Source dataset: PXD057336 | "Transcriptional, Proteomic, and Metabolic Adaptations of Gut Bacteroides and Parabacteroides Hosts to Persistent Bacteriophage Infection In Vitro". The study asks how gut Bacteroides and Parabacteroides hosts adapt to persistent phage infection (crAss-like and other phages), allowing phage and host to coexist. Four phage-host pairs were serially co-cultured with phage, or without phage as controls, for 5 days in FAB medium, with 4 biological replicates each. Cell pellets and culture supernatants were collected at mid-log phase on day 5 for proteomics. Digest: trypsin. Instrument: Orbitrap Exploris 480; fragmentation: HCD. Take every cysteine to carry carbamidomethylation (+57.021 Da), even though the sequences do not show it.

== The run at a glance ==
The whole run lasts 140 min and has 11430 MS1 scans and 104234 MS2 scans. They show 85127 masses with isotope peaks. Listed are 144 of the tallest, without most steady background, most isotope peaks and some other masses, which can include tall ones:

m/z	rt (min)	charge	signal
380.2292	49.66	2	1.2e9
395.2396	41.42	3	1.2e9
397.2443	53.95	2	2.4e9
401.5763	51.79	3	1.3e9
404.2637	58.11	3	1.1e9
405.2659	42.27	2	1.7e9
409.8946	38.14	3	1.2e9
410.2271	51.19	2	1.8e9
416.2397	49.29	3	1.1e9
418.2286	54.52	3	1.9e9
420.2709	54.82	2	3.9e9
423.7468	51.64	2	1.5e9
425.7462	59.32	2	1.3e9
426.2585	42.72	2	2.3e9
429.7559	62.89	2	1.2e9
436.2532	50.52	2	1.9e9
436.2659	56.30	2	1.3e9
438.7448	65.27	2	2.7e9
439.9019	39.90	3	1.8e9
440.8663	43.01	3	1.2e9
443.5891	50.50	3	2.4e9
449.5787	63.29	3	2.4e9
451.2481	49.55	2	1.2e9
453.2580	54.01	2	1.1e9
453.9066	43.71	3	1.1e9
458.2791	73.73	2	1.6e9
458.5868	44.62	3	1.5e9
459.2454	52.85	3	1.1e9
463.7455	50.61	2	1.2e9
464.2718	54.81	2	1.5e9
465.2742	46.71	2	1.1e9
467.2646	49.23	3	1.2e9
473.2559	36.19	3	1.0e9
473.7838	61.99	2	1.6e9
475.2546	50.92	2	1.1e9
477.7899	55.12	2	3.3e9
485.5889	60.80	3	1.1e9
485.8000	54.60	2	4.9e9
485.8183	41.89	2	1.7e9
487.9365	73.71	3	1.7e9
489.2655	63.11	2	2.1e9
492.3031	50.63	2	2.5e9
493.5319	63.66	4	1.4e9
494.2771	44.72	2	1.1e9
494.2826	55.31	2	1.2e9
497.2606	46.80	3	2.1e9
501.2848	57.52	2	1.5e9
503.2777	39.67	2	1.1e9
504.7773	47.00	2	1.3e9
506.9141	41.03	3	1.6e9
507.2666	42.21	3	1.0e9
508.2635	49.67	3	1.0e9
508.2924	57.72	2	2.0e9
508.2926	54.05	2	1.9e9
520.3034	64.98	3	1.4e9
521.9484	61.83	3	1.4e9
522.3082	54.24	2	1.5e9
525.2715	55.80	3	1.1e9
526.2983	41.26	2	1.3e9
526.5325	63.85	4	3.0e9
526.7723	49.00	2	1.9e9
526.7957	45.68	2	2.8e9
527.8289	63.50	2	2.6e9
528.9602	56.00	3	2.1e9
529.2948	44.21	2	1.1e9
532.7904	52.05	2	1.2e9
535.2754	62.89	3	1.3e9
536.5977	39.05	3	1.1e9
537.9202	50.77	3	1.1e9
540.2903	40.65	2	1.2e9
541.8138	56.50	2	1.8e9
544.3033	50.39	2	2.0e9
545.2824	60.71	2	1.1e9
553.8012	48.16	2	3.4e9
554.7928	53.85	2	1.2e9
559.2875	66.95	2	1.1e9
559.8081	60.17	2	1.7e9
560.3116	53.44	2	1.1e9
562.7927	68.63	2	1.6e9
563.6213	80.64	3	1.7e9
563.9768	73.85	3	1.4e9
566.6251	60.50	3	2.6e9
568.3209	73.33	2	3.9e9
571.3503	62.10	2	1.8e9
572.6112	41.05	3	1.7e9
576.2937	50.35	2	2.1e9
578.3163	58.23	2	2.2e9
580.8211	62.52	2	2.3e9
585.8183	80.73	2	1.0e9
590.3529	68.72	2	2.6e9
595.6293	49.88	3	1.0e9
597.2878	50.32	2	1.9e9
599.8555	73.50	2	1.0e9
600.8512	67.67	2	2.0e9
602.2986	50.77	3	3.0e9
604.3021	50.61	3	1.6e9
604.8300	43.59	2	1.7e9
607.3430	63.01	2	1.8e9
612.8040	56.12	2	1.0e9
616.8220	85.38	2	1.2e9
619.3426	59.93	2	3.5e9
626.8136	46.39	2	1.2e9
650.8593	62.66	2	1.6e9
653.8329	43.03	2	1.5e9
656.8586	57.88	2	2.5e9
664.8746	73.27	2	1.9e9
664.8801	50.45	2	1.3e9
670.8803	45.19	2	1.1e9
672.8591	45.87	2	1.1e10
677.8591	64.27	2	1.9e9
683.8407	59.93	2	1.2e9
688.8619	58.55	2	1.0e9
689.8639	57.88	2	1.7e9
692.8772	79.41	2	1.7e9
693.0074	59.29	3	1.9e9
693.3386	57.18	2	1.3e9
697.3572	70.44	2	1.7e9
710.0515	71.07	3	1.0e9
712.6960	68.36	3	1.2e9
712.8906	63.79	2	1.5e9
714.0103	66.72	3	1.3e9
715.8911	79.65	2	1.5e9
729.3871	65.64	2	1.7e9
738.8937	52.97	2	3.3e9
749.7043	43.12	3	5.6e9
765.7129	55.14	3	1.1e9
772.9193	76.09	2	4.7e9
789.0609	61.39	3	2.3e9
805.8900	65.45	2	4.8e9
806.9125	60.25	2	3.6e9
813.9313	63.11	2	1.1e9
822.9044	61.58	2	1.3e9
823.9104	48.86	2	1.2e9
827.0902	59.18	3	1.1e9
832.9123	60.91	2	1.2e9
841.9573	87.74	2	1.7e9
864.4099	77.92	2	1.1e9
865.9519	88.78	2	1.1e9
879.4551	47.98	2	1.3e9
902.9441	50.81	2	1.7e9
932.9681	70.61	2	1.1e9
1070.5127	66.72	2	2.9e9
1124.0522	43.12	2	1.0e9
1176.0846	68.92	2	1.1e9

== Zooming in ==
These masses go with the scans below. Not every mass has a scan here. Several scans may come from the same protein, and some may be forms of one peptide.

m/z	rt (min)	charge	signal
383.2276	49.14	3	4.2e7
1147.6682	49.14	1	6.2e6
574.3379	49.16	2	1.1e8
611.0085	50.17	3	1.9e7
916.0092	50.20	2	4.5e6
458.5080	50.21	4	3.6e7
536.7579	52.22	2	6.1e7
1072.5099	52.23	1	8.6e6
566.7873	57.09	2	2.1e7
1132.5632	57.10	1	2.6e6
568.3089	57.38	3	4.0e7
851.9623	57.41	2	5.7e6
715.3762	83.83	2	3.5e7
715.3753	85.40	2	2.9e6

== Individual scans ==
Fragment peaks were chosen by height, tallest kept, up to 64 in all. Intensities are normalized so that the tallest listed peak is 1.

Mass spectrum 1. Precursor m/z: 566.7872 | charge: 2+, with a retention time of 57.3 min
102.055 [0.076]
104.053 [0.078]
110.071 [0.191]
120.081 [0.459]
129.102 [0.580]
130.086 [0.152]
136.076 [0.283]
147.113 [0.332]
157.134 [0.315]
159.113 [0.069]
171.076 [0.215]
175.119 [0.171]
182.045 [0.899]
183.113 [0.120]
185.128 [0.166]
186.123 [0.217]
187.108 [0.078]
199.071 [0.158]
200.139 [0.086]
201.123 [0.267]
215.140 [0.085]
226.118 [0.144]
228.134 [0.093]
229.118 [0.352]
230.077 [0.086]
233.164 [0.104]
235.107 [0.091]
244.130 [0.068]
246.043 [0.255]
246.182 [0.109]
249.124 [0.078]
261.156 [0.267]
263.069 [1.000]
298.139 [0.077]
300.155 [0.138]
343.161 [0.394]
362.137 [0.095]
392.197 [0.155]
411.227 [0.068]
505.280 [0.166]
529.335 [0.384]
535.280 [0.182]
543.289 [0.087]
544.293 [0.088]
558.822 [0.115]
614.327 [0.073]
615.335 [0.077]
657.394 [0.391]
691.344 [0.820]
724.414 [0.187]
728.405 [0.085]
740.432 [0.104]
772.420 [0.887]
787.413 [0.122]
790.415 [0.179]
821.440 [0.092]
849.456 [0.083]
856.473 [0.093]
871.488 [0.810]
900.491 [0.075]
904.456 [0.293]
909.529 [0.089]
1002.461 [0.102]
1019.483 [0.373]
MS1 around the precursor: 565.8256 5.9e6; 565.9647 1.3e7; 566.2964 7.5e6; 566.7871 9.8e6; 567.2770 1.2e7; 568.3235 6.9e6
Labelled peaks: 147.113 y1 +K, 261.156 y2 +N, 392.197 y3 +M, 505.280 y4 +L, 691.344 y6 +GE, 790.415 y7 +V, 904.456 y8 +N, 1019.483 y9 +D, 229.118 b2 +ID, 343.161 b3 +N, 129.102 y1-H2O, 130.086 y1-NH3, 244.130 y2-NH3, 1002.461 y9-NH3, 201.123 a2, 300.155 int(GEL), 102.055 imm. E, 104.053 imm. M
ID: IDNVGELMNK (99%)
Probable second peptide in the scan: DM(ox)VDGAPSVVK, 2+, precursor 567.28. Ions: 246.182 y2, 263.069 b2, 362.137 b3, 529.335 y5, 657.394 y7, 772.420 y8, 871.488 y9

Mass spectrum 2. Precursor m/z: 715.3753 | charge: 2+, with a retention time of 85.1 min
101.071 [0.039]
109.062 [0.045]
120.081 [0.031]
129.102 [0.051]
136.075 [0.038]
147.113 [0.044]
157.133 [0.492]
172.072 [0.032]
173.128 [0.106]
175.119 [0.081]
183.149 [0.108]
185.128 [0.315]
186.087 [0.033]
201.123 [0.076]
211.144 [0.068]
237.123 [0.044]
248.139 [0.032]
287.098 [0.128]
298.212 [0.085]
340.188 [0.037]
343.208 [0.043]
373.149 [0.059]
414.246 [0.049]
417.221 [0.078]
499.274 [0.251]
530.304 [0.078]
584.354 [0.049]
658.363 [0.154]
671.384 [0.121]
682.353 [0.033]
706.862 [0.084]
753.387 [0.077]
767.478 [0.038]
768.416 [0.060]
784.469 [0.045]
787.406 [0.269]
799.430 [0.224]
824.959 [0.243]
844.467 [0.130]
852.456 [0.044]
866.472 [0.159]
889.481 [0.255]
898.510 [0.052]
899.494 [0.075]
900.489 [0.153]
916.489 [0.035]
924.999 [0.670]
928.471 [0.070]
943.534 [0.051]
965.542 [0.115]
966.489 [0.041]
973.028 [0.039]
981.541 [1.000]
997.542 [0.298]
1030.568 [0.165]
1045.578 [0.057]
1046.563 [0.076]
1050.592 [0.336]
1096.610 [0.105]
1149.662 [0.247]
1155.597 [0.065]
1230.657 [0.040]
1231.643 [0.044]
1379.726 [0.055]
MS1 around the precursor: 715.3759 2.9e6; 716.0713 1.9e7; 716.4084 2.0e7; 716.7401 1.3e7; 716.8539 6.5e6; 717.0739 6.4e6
Labelled peaks: 147.113 y1 +K, 844.467 y7, 943.534 y8 +V, 1030.568 y9 +S, 172.072 b2 +GN, 287.098 b3 +D, 129.102 y1-H2O, 706.862 parent-NH3^2
ID: GNDISVGWNNLIK (90%)
Probable second peptide in the scan: AILAEIRPADVPLEQLNQR, 3+, precursor 716.07. Ions: 175.119 y1, 185.128 b2, 298.212 b3, 417.221 y3, 530.304 y4, 658.363 y5, 767.478 b7, 787.406 y6, 900.489 y7, 997.542 y8, 1050.592 b10, 1096.610 y9, 1149.662 b11, 1379.726 y12

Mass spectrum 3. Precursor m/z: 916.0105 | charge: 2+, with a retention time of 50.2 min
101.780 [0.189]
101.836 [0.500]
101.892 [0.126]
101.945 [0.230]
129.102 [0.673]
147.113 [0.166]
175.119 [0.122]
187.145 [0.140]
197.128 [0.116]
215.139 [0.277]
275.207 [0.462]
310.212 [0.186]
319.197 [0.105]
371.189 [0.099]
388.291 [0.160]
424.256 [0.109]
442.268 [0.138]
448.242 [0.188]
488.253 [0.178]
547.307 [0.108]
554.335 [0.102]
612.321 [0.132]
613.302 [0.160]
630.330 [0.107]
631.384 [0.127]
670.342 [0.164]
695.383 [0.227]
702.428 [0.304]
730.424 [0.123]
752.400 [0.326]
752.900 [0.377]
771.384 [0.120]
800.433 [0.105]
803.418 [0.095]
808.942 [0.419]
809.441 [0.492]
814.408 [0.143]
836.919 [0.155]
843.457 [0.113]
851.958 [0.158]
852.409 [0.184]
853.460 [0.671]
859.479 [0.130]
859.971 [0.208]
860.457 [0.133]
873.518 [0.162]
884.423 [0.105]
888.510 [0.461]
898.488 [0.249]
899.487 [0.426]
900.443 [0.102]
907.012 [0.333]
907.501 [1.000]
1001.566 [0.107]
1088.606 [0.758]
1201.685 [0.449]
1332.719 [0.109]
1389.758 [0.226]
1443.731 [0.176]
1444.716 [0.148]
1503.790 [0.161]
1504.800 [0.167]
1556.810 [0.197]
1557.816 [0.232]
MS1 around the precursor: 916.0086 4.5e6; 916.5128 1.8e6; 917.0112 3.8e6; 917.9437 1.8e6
Labelled peaks: 147.113 y1 +K, 275.207 y2 +K, 388.291 y3 +I, 631.384 y5 +NE, 873.518 y7 +NK, 1001.566 y8 +Q, 1088.606 y9 +S, 1201.685 y10 +I, 1332.719 y11 +M, 1389.758 y12 +G, 695.383 y12^2, 1503.790 y13 +N, 752.400 y13^2, 808.942 y14^2 +L, 859.479 y15^2 +T, 215.139 b2 +LT, 442.268 b4 +LN, 630.330 b6 +GM, 1443.731 b13, 1556.810 b14 +I, 129.102 y1-H2O, 800.433 y14-NH3^2, 197.128 b2-H2O, 310.212 b3-H2O, 424.256 b4-H2O, 612.321 b6-H2O, 613.302 b6-NH3, 187.145 a2, 907.012 parent-H2O^2, 907.501 parent-NH3^2, 752.900 y13^2+i, 809.441 y14^2+i, 1504.800 y13+i, 1557.816 b14+i
ID: LTLNGMISQNKNEIKK (99%)

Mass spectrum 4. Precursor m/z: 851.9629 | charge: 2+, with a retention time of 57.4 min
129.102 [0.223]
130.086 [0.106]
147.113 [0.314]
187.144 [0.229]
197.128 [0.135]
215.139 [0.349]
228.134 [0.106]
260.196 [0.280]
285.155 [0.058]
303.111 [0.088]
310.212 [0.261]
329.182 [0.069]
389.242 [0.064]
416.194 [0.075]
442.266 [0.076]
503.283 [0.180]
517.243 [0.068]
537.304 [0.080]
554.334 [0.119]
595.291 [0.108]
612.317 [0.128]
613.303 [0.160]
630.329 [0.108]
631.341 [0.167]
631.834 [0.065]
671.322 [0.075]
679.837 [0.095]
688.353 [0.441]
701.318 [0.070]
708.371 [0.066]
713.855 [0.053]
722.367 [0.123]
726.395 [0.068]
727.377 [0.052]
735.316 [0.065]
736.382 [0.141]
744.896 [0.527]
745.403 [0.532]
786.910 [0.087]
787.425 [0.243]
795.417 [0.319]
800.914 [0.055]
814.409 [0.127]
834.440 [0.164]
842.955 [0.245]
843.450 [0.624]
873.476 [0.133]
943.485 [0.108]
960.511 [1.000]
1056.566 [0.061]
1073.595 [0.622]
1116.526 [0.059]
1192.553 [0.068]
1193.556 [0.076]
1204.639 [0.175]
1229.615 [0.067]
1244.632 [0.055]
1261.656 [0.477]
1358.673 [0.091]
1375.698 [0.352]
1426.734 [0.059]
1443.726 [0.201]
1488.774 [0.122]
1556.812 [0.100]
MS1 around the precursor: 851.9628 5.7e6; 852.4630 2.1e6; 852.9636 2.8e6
Against scan 3, the neutral mass is about 128.10 Da lighter. Recurring here: scan 3's b2, b4, b6, b13, b14 and y1. Shifted by that mass: scan 3's y3 to 260.196 (y2 here), y5 to 503.283 (y4 here), y8 to 873.476 (y7 here), y9 to 960.511 (y8 here), y10 to 1073.595 (y9 here).
Labelled peaks: 147.113 y1 +K, 260.196 y2 +I, 389.242 y3 +E, 503.283 y4 +N, 873.476 y7 +QNK, 960.511 y8 +S, 1073.595 y9 +I, 537.304 y9^2, 1204.639 y10 +M, 1261.656 y11 +G, 1375.698 y12 +N, 688.353 y12^2, 1488.774 y13 +L, 744.896 y13^2, 795.417 y14^2 +T, 215.139 b2 +LT, 442.266 b4 +LN, 630.329 b6 +GM, 1443.726 b13, 722.367 b13^2, 1556.812 b14 +I, 129.102 y1-H2O, 130.086 y1-NH3, 943.485 y8-NH3, 1056.566 y9-NH3, 1244.632 y11-NH3, 1358.673 y12-NH3, 679.837 y12-NH3^2, 736.382 y13-NH3^2, 786.910 y14-NH3^2, 197.128 b2-H2O, 310.212 b3-H2O, 612.317 b6-H2O, 613.303 b6-NH3, 713.855 b13-NH3^2, 187.144 a2, 842.955 parent-H2O^2, 843.450 parent-NH3^2, 228.134 int(LN), 285.155 int(LNG), 303.111 int(NGM), 329.182 int(TLN), 416.194 int(LNGM), 745.403 y13^2+i
ID: LTLNGMISQNKNEIK (99%)

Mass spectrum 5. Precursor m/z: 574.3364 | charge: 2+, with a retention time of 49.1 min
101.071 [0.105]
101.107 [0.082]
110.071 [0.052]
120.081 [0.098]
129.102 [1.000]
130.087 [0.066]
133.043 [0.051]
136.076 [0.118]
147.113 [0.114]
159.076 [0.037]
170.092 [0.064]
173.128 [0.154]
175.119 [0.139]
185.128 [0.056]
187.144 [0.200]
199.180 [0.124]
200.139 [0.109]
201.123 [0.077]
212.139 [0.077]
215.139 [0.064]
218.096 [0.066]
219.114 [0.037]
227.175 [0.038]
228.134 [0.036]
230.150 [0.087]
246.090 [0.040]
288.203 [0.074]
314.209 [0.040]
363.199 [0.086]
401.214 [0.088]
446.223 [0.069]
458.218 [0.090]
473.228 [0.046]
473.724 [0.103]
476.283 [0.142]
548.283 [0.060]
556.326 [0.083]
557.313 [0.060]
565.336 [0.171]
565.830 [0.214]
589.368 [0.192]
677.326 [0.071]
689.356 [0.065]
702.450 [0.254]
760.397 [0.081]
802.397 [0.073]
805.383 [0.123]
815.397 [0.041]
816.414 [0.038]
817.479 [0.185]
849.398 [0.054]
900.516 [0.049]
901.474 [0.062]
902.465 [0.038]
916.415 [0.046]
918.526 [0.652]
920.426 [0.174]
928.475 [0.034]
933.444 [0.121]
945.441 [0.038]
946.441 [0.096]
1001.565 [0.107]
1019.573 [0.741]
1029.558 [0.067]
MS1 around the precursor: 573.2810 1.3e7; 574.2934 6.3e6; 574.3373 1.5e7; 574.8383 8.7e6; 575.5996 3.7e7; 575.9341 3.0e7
Labelled peaks: 175.119 y1 +R, 363.199 y3 +ST, 476.283 y4 +L, 589.368 y5 +L, 702.450 y6 +L, 817.479 y7 +D, 918.526 y8 +T, 1019.573 y9 +T, 230.150 b2 +KT, 446.223 b4 +TD, 900.516 y8-H2O, 1001.565 y9-H2O, 212.139 b2-H2O, 101.107 a1, 565.336 parent-H2O^2, 565.830 parent-NH3^2, 173.128 int(LS-CO), 199.180 int(LL-CO), 201.123 int(LS), 227.175 int(LL), 314.209 int(LLS)
ID: KTTDLLLSTR (99%)

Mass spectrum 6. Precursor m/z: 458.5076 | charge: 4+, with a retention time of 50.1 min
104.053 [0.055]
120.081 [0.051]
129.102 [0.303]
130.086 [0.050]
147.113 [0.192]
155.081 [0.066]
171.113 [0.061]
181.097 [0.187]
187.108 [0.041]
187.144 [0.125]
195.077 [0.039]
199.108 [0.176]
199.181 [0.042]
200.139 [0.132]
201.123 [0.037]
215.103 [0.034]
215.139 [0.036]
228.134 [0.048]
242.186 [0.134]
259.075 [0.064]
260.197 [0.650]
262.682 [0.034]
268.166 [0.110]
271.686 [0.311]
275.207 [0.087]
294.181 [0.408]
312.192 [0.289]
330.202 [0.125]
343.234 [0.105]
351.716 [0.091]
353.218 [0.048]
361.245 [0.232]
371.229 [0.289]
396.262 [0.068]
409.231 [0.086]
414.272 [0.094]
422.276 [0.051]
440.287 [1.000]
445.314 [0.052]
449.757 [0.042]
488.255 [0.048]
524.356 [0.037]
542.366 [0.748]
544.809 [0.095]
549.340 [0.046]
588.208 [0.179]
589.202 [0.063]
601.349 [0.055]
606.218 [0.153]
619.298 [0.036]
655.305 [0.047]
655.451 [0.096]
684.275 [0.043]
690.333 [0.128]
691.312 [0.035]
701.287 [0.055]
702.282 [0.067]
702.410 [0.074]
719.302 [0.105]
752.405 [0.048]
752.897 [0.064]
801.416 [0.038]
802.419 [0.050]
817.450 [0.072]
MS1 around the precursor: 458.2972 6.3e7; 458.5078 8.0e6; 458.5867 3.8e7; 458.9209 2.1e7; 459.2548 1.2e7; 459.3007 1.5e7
The same neutral mass as scan 3, in a different charge state and at about the same time. The peaks in common include that scan's b2, y1, y2 and y13^2.
Labelled peaks: 147.113 y1 +K, 275.207 y2 +K, 544.809 y9^2, 601.349 y10^2 +I, 752.405 y13^2 +NGM, 215.139 b2 +LT, 129.102 y1-H2O, 130.086 y1-NH3, 371.229 y6-H2O^2, 187.144 a2, 104.053 imm. M
ID: LTLNGMISQNKNEIKK (90%)
Probable second peptide in the scan: EM(ox)ASNGLIPGIKK, 3+, precursor 458.59. Ions: 445.314 y4, 542.366 y5, 606.218 b6, 655.451 y6, 719.302 b7

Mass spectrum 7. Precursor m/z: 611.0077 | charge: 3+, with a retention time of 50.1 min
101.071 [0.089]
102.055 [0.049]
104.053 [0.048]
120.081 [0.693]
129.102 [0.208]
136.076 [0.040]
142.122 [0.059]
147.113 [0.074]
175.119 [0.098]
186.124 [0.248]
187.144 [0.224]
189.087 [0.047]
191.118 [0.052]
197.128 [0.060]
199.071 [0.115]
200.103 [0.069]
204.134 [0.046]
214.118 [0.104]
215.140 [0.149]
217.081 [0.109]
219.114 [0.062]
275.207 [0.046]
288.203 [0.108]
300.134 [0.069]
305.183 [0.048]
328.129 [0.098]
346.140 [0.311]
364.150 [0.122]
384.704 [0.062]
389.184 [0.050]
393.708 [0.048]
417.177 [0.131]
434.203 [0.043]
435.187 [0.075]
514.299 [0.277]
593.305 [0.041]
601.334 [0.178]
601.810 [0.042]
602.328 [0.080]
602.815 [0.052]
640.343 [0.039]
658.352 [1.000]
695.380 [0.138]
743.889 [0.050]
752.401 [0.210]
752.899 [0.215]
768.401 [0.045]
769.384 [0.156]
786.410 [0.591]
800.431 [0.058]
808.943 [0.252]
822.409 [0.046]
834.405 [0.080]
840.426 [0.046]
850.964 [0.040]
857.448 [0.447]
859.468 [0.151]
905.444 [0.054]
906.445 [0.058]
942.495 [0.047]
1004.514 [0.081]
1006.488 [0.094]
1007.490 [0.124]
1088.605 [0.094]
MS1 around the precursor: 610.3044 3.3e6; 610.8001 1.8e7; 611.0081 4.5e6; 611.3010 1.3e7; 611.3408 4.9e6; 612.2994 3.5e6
The same neutral mass as scan 6, in a different charge state and at about the same time. The peaks in common include that scan's b2, y1, y2 and y13^2.
Labelled peaks: 147.113 y1 +K, 275.207 y2 +K, 1088.605 y9, 695.380 y12^2 +GMI, 752.401 y13^2 +N, 808.943 y14^2 +L, 859.468 y15^2 +T, 215.140 b2 +LT, 129.102 y1-H2O, 658.352 y11-NH3^2, 743.889 y13-NH3^2, 800.431 y14-NH3^2, 197.128 b2-H2O, 187.144 a2, 389.184 int(GMIS), 101.071 imm. Q, 102.055 imm. E, 104.053 imm. M, 752.899 y13^2+i
ID: LTLNGMISQNKNEIKK (90%)
Probable second peptide in the scan: ESFAQGSPELR, 2+, precursor 610.80. Ions: 175.119 y1, 217.081 b2, 288.203 y2, 364.150 b3, 435.187 b4, 514.299 y4, 601.334 y5, 786.410 y7, 857.448 y8, 1004.514 y9

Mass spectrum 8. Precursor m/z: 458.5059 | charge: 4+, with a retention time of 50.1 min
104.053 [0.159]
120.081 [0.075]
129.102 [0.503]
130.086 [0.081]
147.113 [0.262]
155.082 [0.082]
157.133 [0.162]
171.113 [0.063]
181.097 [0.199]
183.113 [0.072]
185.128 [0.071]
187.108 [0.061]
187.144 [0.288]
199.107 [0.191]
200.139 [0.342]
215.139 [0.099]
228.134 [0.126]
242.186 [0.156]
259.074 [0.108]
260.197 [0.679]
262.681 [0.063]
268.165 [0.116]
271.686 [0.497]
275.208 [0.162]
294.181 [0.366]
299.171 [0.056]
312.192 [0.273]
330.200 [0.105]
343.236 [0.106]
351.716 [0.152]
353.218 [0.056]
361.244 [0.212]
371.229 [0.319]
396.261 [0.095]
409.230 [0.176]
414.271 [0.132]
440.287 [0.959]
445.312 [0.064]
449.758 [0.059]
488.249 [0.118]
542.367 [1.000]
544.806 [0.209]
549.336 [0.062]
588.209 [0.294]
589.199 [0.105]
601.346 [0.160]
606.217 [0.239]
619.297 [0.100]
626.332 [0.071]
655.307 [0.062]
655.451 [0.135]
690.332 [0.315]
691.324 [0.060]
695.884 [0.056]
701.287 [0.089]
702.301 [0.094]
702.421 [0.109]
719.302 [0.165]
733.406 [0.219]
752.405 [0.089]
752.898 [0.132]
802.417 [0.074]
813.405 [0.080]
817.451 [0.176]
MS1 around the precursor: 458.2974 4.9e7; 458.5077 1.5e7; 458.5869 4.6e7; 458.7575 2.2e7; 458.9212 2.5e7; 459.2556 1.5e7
Same neutral mass as scan 7, in a different charge state and at about the same time. The peaks in common include that scan's b2, y1, y2 and y13^2.
Labelled peaks: 147.113 y1 +K, 275.208 y2 +K, 544.806 y9^2, 601.346 y10^2 +I, 752.405 y13^2 +NGM, 215.139 b2 +LT, 129.102 y1-H2O, 130.086 y1-NH3, 187.144 a2, 104.053 imm. M
ID: LTLNGMISQNKNEIKK (90%)
Probable second peptide in the scan: EM(ox)ASNGLIPGIKK, 3+, precursor 458.59. Ions: 445.312 y4, 542.367 y5, 606.217 b6, 655.451 y6, 719.302 b7

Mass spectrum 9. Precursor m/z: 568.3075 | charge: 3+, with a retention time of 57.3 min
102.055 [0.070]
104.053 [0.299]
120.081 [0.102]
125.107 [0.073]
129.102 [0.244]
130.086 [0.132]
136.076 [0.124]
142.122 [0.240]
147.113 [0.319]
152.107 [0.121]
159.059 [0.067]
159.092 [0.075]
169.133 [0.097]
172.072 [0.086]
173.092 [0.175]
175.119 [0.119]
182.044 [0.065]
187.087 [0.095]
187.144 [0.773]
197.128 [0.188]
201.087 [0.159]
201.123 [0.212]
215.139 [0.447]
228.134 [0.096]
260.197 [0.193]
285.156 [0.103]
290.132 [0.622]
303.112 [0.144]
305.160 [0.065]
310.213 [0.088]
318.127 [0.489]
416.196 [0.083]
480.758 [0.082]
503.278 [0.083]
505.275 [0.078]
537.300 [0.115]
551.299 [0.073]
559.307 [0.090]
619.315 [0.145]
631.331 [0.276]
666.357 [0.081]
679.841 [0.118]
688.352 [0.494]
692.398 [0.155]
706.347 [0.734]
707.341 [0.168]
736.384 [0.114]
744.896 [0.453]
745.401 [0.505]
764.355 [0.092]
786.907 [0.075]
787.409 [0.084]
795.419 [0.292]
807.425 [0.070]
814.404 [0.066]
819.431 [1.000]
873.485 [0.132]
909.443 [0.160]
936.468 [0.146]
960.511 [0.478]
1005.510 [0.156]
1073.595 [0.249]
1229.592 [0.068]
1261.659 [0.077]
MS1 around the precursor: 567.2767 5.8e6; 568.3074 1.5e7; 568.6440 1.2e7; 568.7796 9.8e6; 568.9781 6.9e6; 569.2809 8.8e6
Same neutral mass as scan 4, in a different charge state and at about the same time. Recurring here: that scan's y7, y8, y9, y9^2, y11, y12^2, y13^2 and y14^2.
Labelled peaks: 147.113 y1 +K, 260.197 y2 +I, 503.278 y4 +NE, 873.485 y7 +QNK, 960.511 y8 +S, 480.758 y8^2, 1073.595 y9 +I, 537.300 y9^2, 1261.659 y11 +GM, 631.331 y11^2, 688.352 y12^2 +N, 744.896 y13^2 +L, 795.419 y14^2 +T, 215.139 b2 +LT, 129.102 y1-H2O, 130.086 y1-NH3, 679.841 y12-NH3^2, 736.384 y13-NH3^2, 786.907 y14-NH3^2, 197.128 b2-H2O, 310.213 b3-H2O, 187.144 a2, 172.072 int(NG), 201.123 int(IS), 228.134 int(LN), 285.156 int(LNG), 303.112 int(NGM), 416.196 int(LNGM), 102.055 imm. E, 104.053 imm. M, 745.401 y13^2+i, 787.409 y14-NH3^2+i
ID: LTLNGMISQNKNEIK (99%)
Probable second peptide in the scan: MWLSNSSVGR, 2+, precursor 568.78. Ions: 175.119 y1, 318.127 b2, 505.275 y5, 619.315 y6, 706.347 y7, 819.431 y8, 1005.510 y9

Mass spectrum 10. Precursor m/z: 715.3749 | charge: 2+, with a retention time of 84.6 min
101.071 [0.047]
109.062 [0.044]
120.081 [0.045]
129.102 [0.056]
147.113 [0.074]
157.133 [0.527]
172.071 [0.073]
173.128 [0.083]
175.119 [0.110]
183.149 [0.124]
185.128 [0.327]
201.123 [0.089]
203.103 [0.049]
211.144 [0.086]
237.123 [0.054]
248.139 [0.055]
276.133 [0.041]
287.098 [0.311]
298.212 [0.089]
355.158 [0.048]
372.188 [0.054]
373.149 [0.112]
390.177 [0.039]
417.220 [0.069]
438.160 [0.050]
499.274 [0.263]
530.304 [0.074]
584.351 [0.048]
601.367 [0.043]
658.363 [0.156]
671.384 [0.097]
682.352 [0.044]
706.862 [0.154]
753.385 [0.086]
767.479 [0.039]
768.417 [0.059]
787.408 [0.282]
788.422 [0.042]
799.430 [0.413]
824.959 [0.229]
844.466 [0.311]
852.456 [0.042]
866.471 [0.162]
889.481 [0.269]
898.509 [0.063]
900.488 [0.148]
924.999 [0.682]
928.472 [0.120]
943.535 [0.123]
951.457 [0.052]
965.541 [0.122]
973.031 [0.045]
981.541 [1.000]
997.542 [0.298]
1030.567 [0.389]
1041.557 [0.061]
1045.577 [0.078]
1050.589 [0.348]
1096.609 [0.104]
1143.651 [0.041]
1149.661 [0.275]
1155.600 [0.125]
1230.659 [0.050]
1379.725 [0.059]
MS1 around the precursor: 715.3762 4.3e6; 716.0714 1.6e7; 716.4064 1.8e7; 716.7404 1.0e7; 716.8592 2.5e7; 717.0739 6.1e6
Same precursor as scan 2 and at about the same time. Recurring here: scan 2's b2, b3, y1, y7, y8 and y9.
Labelled peaks: 147.113 y1 +K, 601.367 y5, 844.466 y7 +GW, 943.535 y8 +V, 1030.567 y9 +S, 1143.651 y10 +I, 172.071 b2 +GN, 287.098 b3 +D, 129.102 y1-H2O, 706.862 parent-NH3^2
ID: GNDISVGWNNLIK (99%)
Probable second peptide in the scan: AILAEIRPADVPLEQLNQR, 3+, precursor 716.07. Ions: 175.119 y1, 185.128 b2, 298.212 b3, 417.220 y3, 530.304 y4, 658.363 y5, 767.479 b7, 787.408 y6, 900.488 y7, 997.542 y8, 1050.589 b10, 1096.609 y9, 1149.661 b11, 1379.725 y12

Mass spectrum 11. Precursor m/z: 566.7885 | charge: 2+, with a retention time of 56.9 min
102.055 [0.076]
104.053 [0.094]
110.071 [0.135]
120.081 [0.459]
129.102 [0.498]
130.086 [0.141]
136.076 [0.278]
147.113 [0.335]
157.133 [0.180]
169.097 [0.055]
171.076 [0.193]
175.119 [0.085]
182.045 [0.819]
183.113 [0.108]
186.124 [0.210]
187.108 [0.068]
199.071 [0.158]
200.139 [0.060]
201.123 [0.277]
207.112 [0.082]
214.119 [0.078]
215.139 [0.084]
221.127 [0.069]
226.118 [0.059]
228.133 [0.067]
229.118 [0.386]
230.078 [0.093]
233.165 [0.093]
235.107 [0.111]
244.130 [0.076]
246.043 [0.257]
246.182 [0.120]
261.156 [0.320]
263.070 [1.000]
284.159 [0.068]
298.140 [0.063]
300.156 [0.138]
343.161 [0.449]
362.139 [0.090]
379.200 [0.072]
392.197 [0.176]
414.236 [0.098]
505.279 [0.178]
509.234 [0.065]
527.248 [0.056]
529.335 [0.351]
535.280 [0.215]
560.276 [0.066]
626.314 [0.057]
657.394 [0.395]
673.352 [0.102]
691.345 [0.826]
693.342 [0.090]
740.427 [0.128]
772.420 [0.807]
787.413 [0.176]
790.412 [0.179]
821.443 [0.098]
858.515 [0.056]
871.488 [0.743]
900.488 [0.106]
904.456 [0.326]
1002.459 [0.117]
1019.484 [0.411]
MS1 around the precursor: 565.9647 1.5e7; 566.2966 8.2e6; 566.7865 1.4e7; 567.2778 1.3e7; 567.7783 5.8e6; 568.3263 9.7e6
Same precursor as scan 1 and at about the same time. The peaks in common include scan 1's y1, y2, y3, y4, y6, y7, y8 and y9.
Labelled peaks: 147.113 y1 +K, 261.156 y2 +N, 392.197 y3 +M, 505.279 y4 +L, 691.345 y6 +GE, 790.412 y7 +V, 904.456 y8 +N, 1019.484 y9 +D, 229.118 b2 +ID, 343.161 b3 +N, 129.102 y1-H2O, 130.086 y1-NH3, 244.130 y2-NH3, 1002.459 y9-NH3, 201.123 a2, 300.156 int(GEL), 102.055 imm. E, 104.053 imm. M
ID: IDNVGELMNK (99%)
Probable second peptide in the scan: DM(ox)VDGAPSVVK, 2+, precursor 567.28. Ions: 246.182 y2, 263.070 b2, 362.139 b3, 529.335 y5, 657.394 y7, 772.420 y8, 871.488 y9

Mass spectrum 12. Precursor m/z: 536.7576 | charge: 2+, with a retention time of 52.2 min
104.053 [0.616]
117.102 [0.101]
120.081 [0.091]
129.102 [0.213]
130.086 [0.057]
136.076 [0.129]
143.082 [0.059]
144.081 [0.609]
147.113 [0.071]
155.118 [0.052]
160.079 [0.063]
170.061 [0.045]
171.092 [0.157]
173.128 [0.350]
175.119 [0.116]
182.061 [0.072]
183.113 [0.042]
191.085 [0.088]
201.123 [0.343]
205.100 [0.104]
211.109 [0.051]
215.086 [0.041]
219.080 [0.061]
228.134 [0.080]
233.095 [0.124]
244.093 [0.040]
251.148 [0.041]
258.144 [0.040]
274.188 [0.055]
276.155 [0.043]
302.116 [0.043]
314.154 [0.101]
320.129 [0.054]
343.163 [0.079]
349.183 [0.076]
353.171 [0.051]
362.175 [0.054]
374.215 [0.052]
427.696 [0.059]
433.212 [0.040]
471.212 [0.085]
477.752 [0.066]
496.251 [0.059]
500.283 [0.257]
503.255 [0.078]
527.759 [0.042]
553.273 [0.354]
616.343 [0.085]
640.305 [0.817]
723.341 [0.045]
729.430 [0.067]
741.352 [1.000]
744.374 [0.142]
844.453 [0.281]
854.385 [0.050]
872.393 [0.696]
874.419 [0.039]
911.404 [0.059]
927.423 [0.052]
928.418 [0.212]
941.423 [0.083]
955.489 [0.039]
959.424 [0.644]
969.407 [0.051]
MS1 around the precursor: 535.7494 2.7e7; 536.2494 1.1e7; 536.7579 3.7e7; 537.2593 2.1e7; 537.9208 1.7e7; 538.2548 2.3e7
Labelled peaks: 175.119 y1 +R, 349.183 y3 +SS, 496.251 y4 +F, 553.273 y5 +G, 640.305 y6 +S, 741.352 y7 +T, 872.393 y8 +M, 959.424 y9 +S, 201.123 b2 +LS, 433.212 b4 +MT, 723.341 y7-H2O, 362.175 y7-H2O^2, 854.385 y8-H2O, 427.696 y8-H2O^2, 941.423 y9-H2O, 471.212 y9-H2O^2, 183.113 b2-H2O, 314.154 b3-H2O, 173.128 a2, 191.085 int(SM-CO), 205.100 int(MT-CO), 215.086 int(MT-H2O), 219.080 int(SM), 233.095 int(MT), 302.116 int(SMT-H2O), 320.129 int(SMT), 104.053 imm. M, 120.081 imm. F
ID: LSMTSGFSSR (99%)
Probable second peptide in the scan: VQDLLEQAR, 2+, precursor 536.29. Ions: 228.134 b2, 343.163 b3, 374.215 y3, 503.255 y4, 616.343 y5, 729.430 y6, 844.453 y7

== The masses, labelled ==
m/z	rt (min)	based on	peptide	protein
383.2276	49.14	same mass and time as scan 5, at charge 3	KTTDLLLSTR	TonB-dependent receptor (A0AAQ0LMB8)
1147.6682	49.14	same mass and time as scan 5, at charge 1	KTTDLLLSTR	TonB-dependent receptor (A0AAQ0LMB8)
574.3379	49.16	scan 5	KTTDLLLSTR	TonB-dependent receptor (A0AAQ0LMB8)
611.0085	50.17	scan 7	LTLNGMISQNKNEIKK	TonB-dependent receptor (A0AAQ0LMB8)
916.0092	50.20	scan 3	LTLNGMISQNKNEIKK	TonB-dependent receptor (A0AAQ0LMB8)
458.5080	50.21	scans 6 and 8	LTLNGMISQNKNEIKK	TonB-dependent receptor (A0AAQ0LMB8)
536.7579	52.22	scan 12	LSMTSGFSSR	TonB-dependent receptor (A0AAQ0LMB8)
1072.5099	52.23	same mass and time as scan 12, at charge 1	LSMTSGFSSR	TonB-dependent receptor (A0AAQ0LMB8)
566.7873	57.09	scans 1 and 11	IDNVGELMNK	TonB-dependent receptor (A0AAQ0LMB8)
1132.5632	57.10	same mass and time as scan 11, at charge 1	IDNVGELMNK	TonB-dependent receptor (A0AAQ0LMB8)
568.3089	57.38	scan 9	LTLNGMISQNKNEIK	TonB-dependent receptor (A0AAQ0LMB8)
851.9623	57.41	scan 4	LTLNGMISQNKNEIK	TonB-dependent receptor (A0AAQ0LMB8)
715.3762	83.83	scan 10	GNDISVGWNNLIK	TonB-dependent receptor (A0AAQ0LMB8)
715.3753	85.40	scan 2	GNDISVGWNNLIK	TonB-dependent receptor (A0AAQ0LMB8)

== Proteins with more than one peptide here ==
- Scans 1, 2, 3, 4, 5, 6, 7, 8, 9, 10, 11 and 12: 6 peptides of TonB-dependent receptor (DWX27_11340, A0AAQ0LMB8, Bacteroides intestinalis). These scans cover residues 698-727, 745-760 and 764-776 of its 995 residues.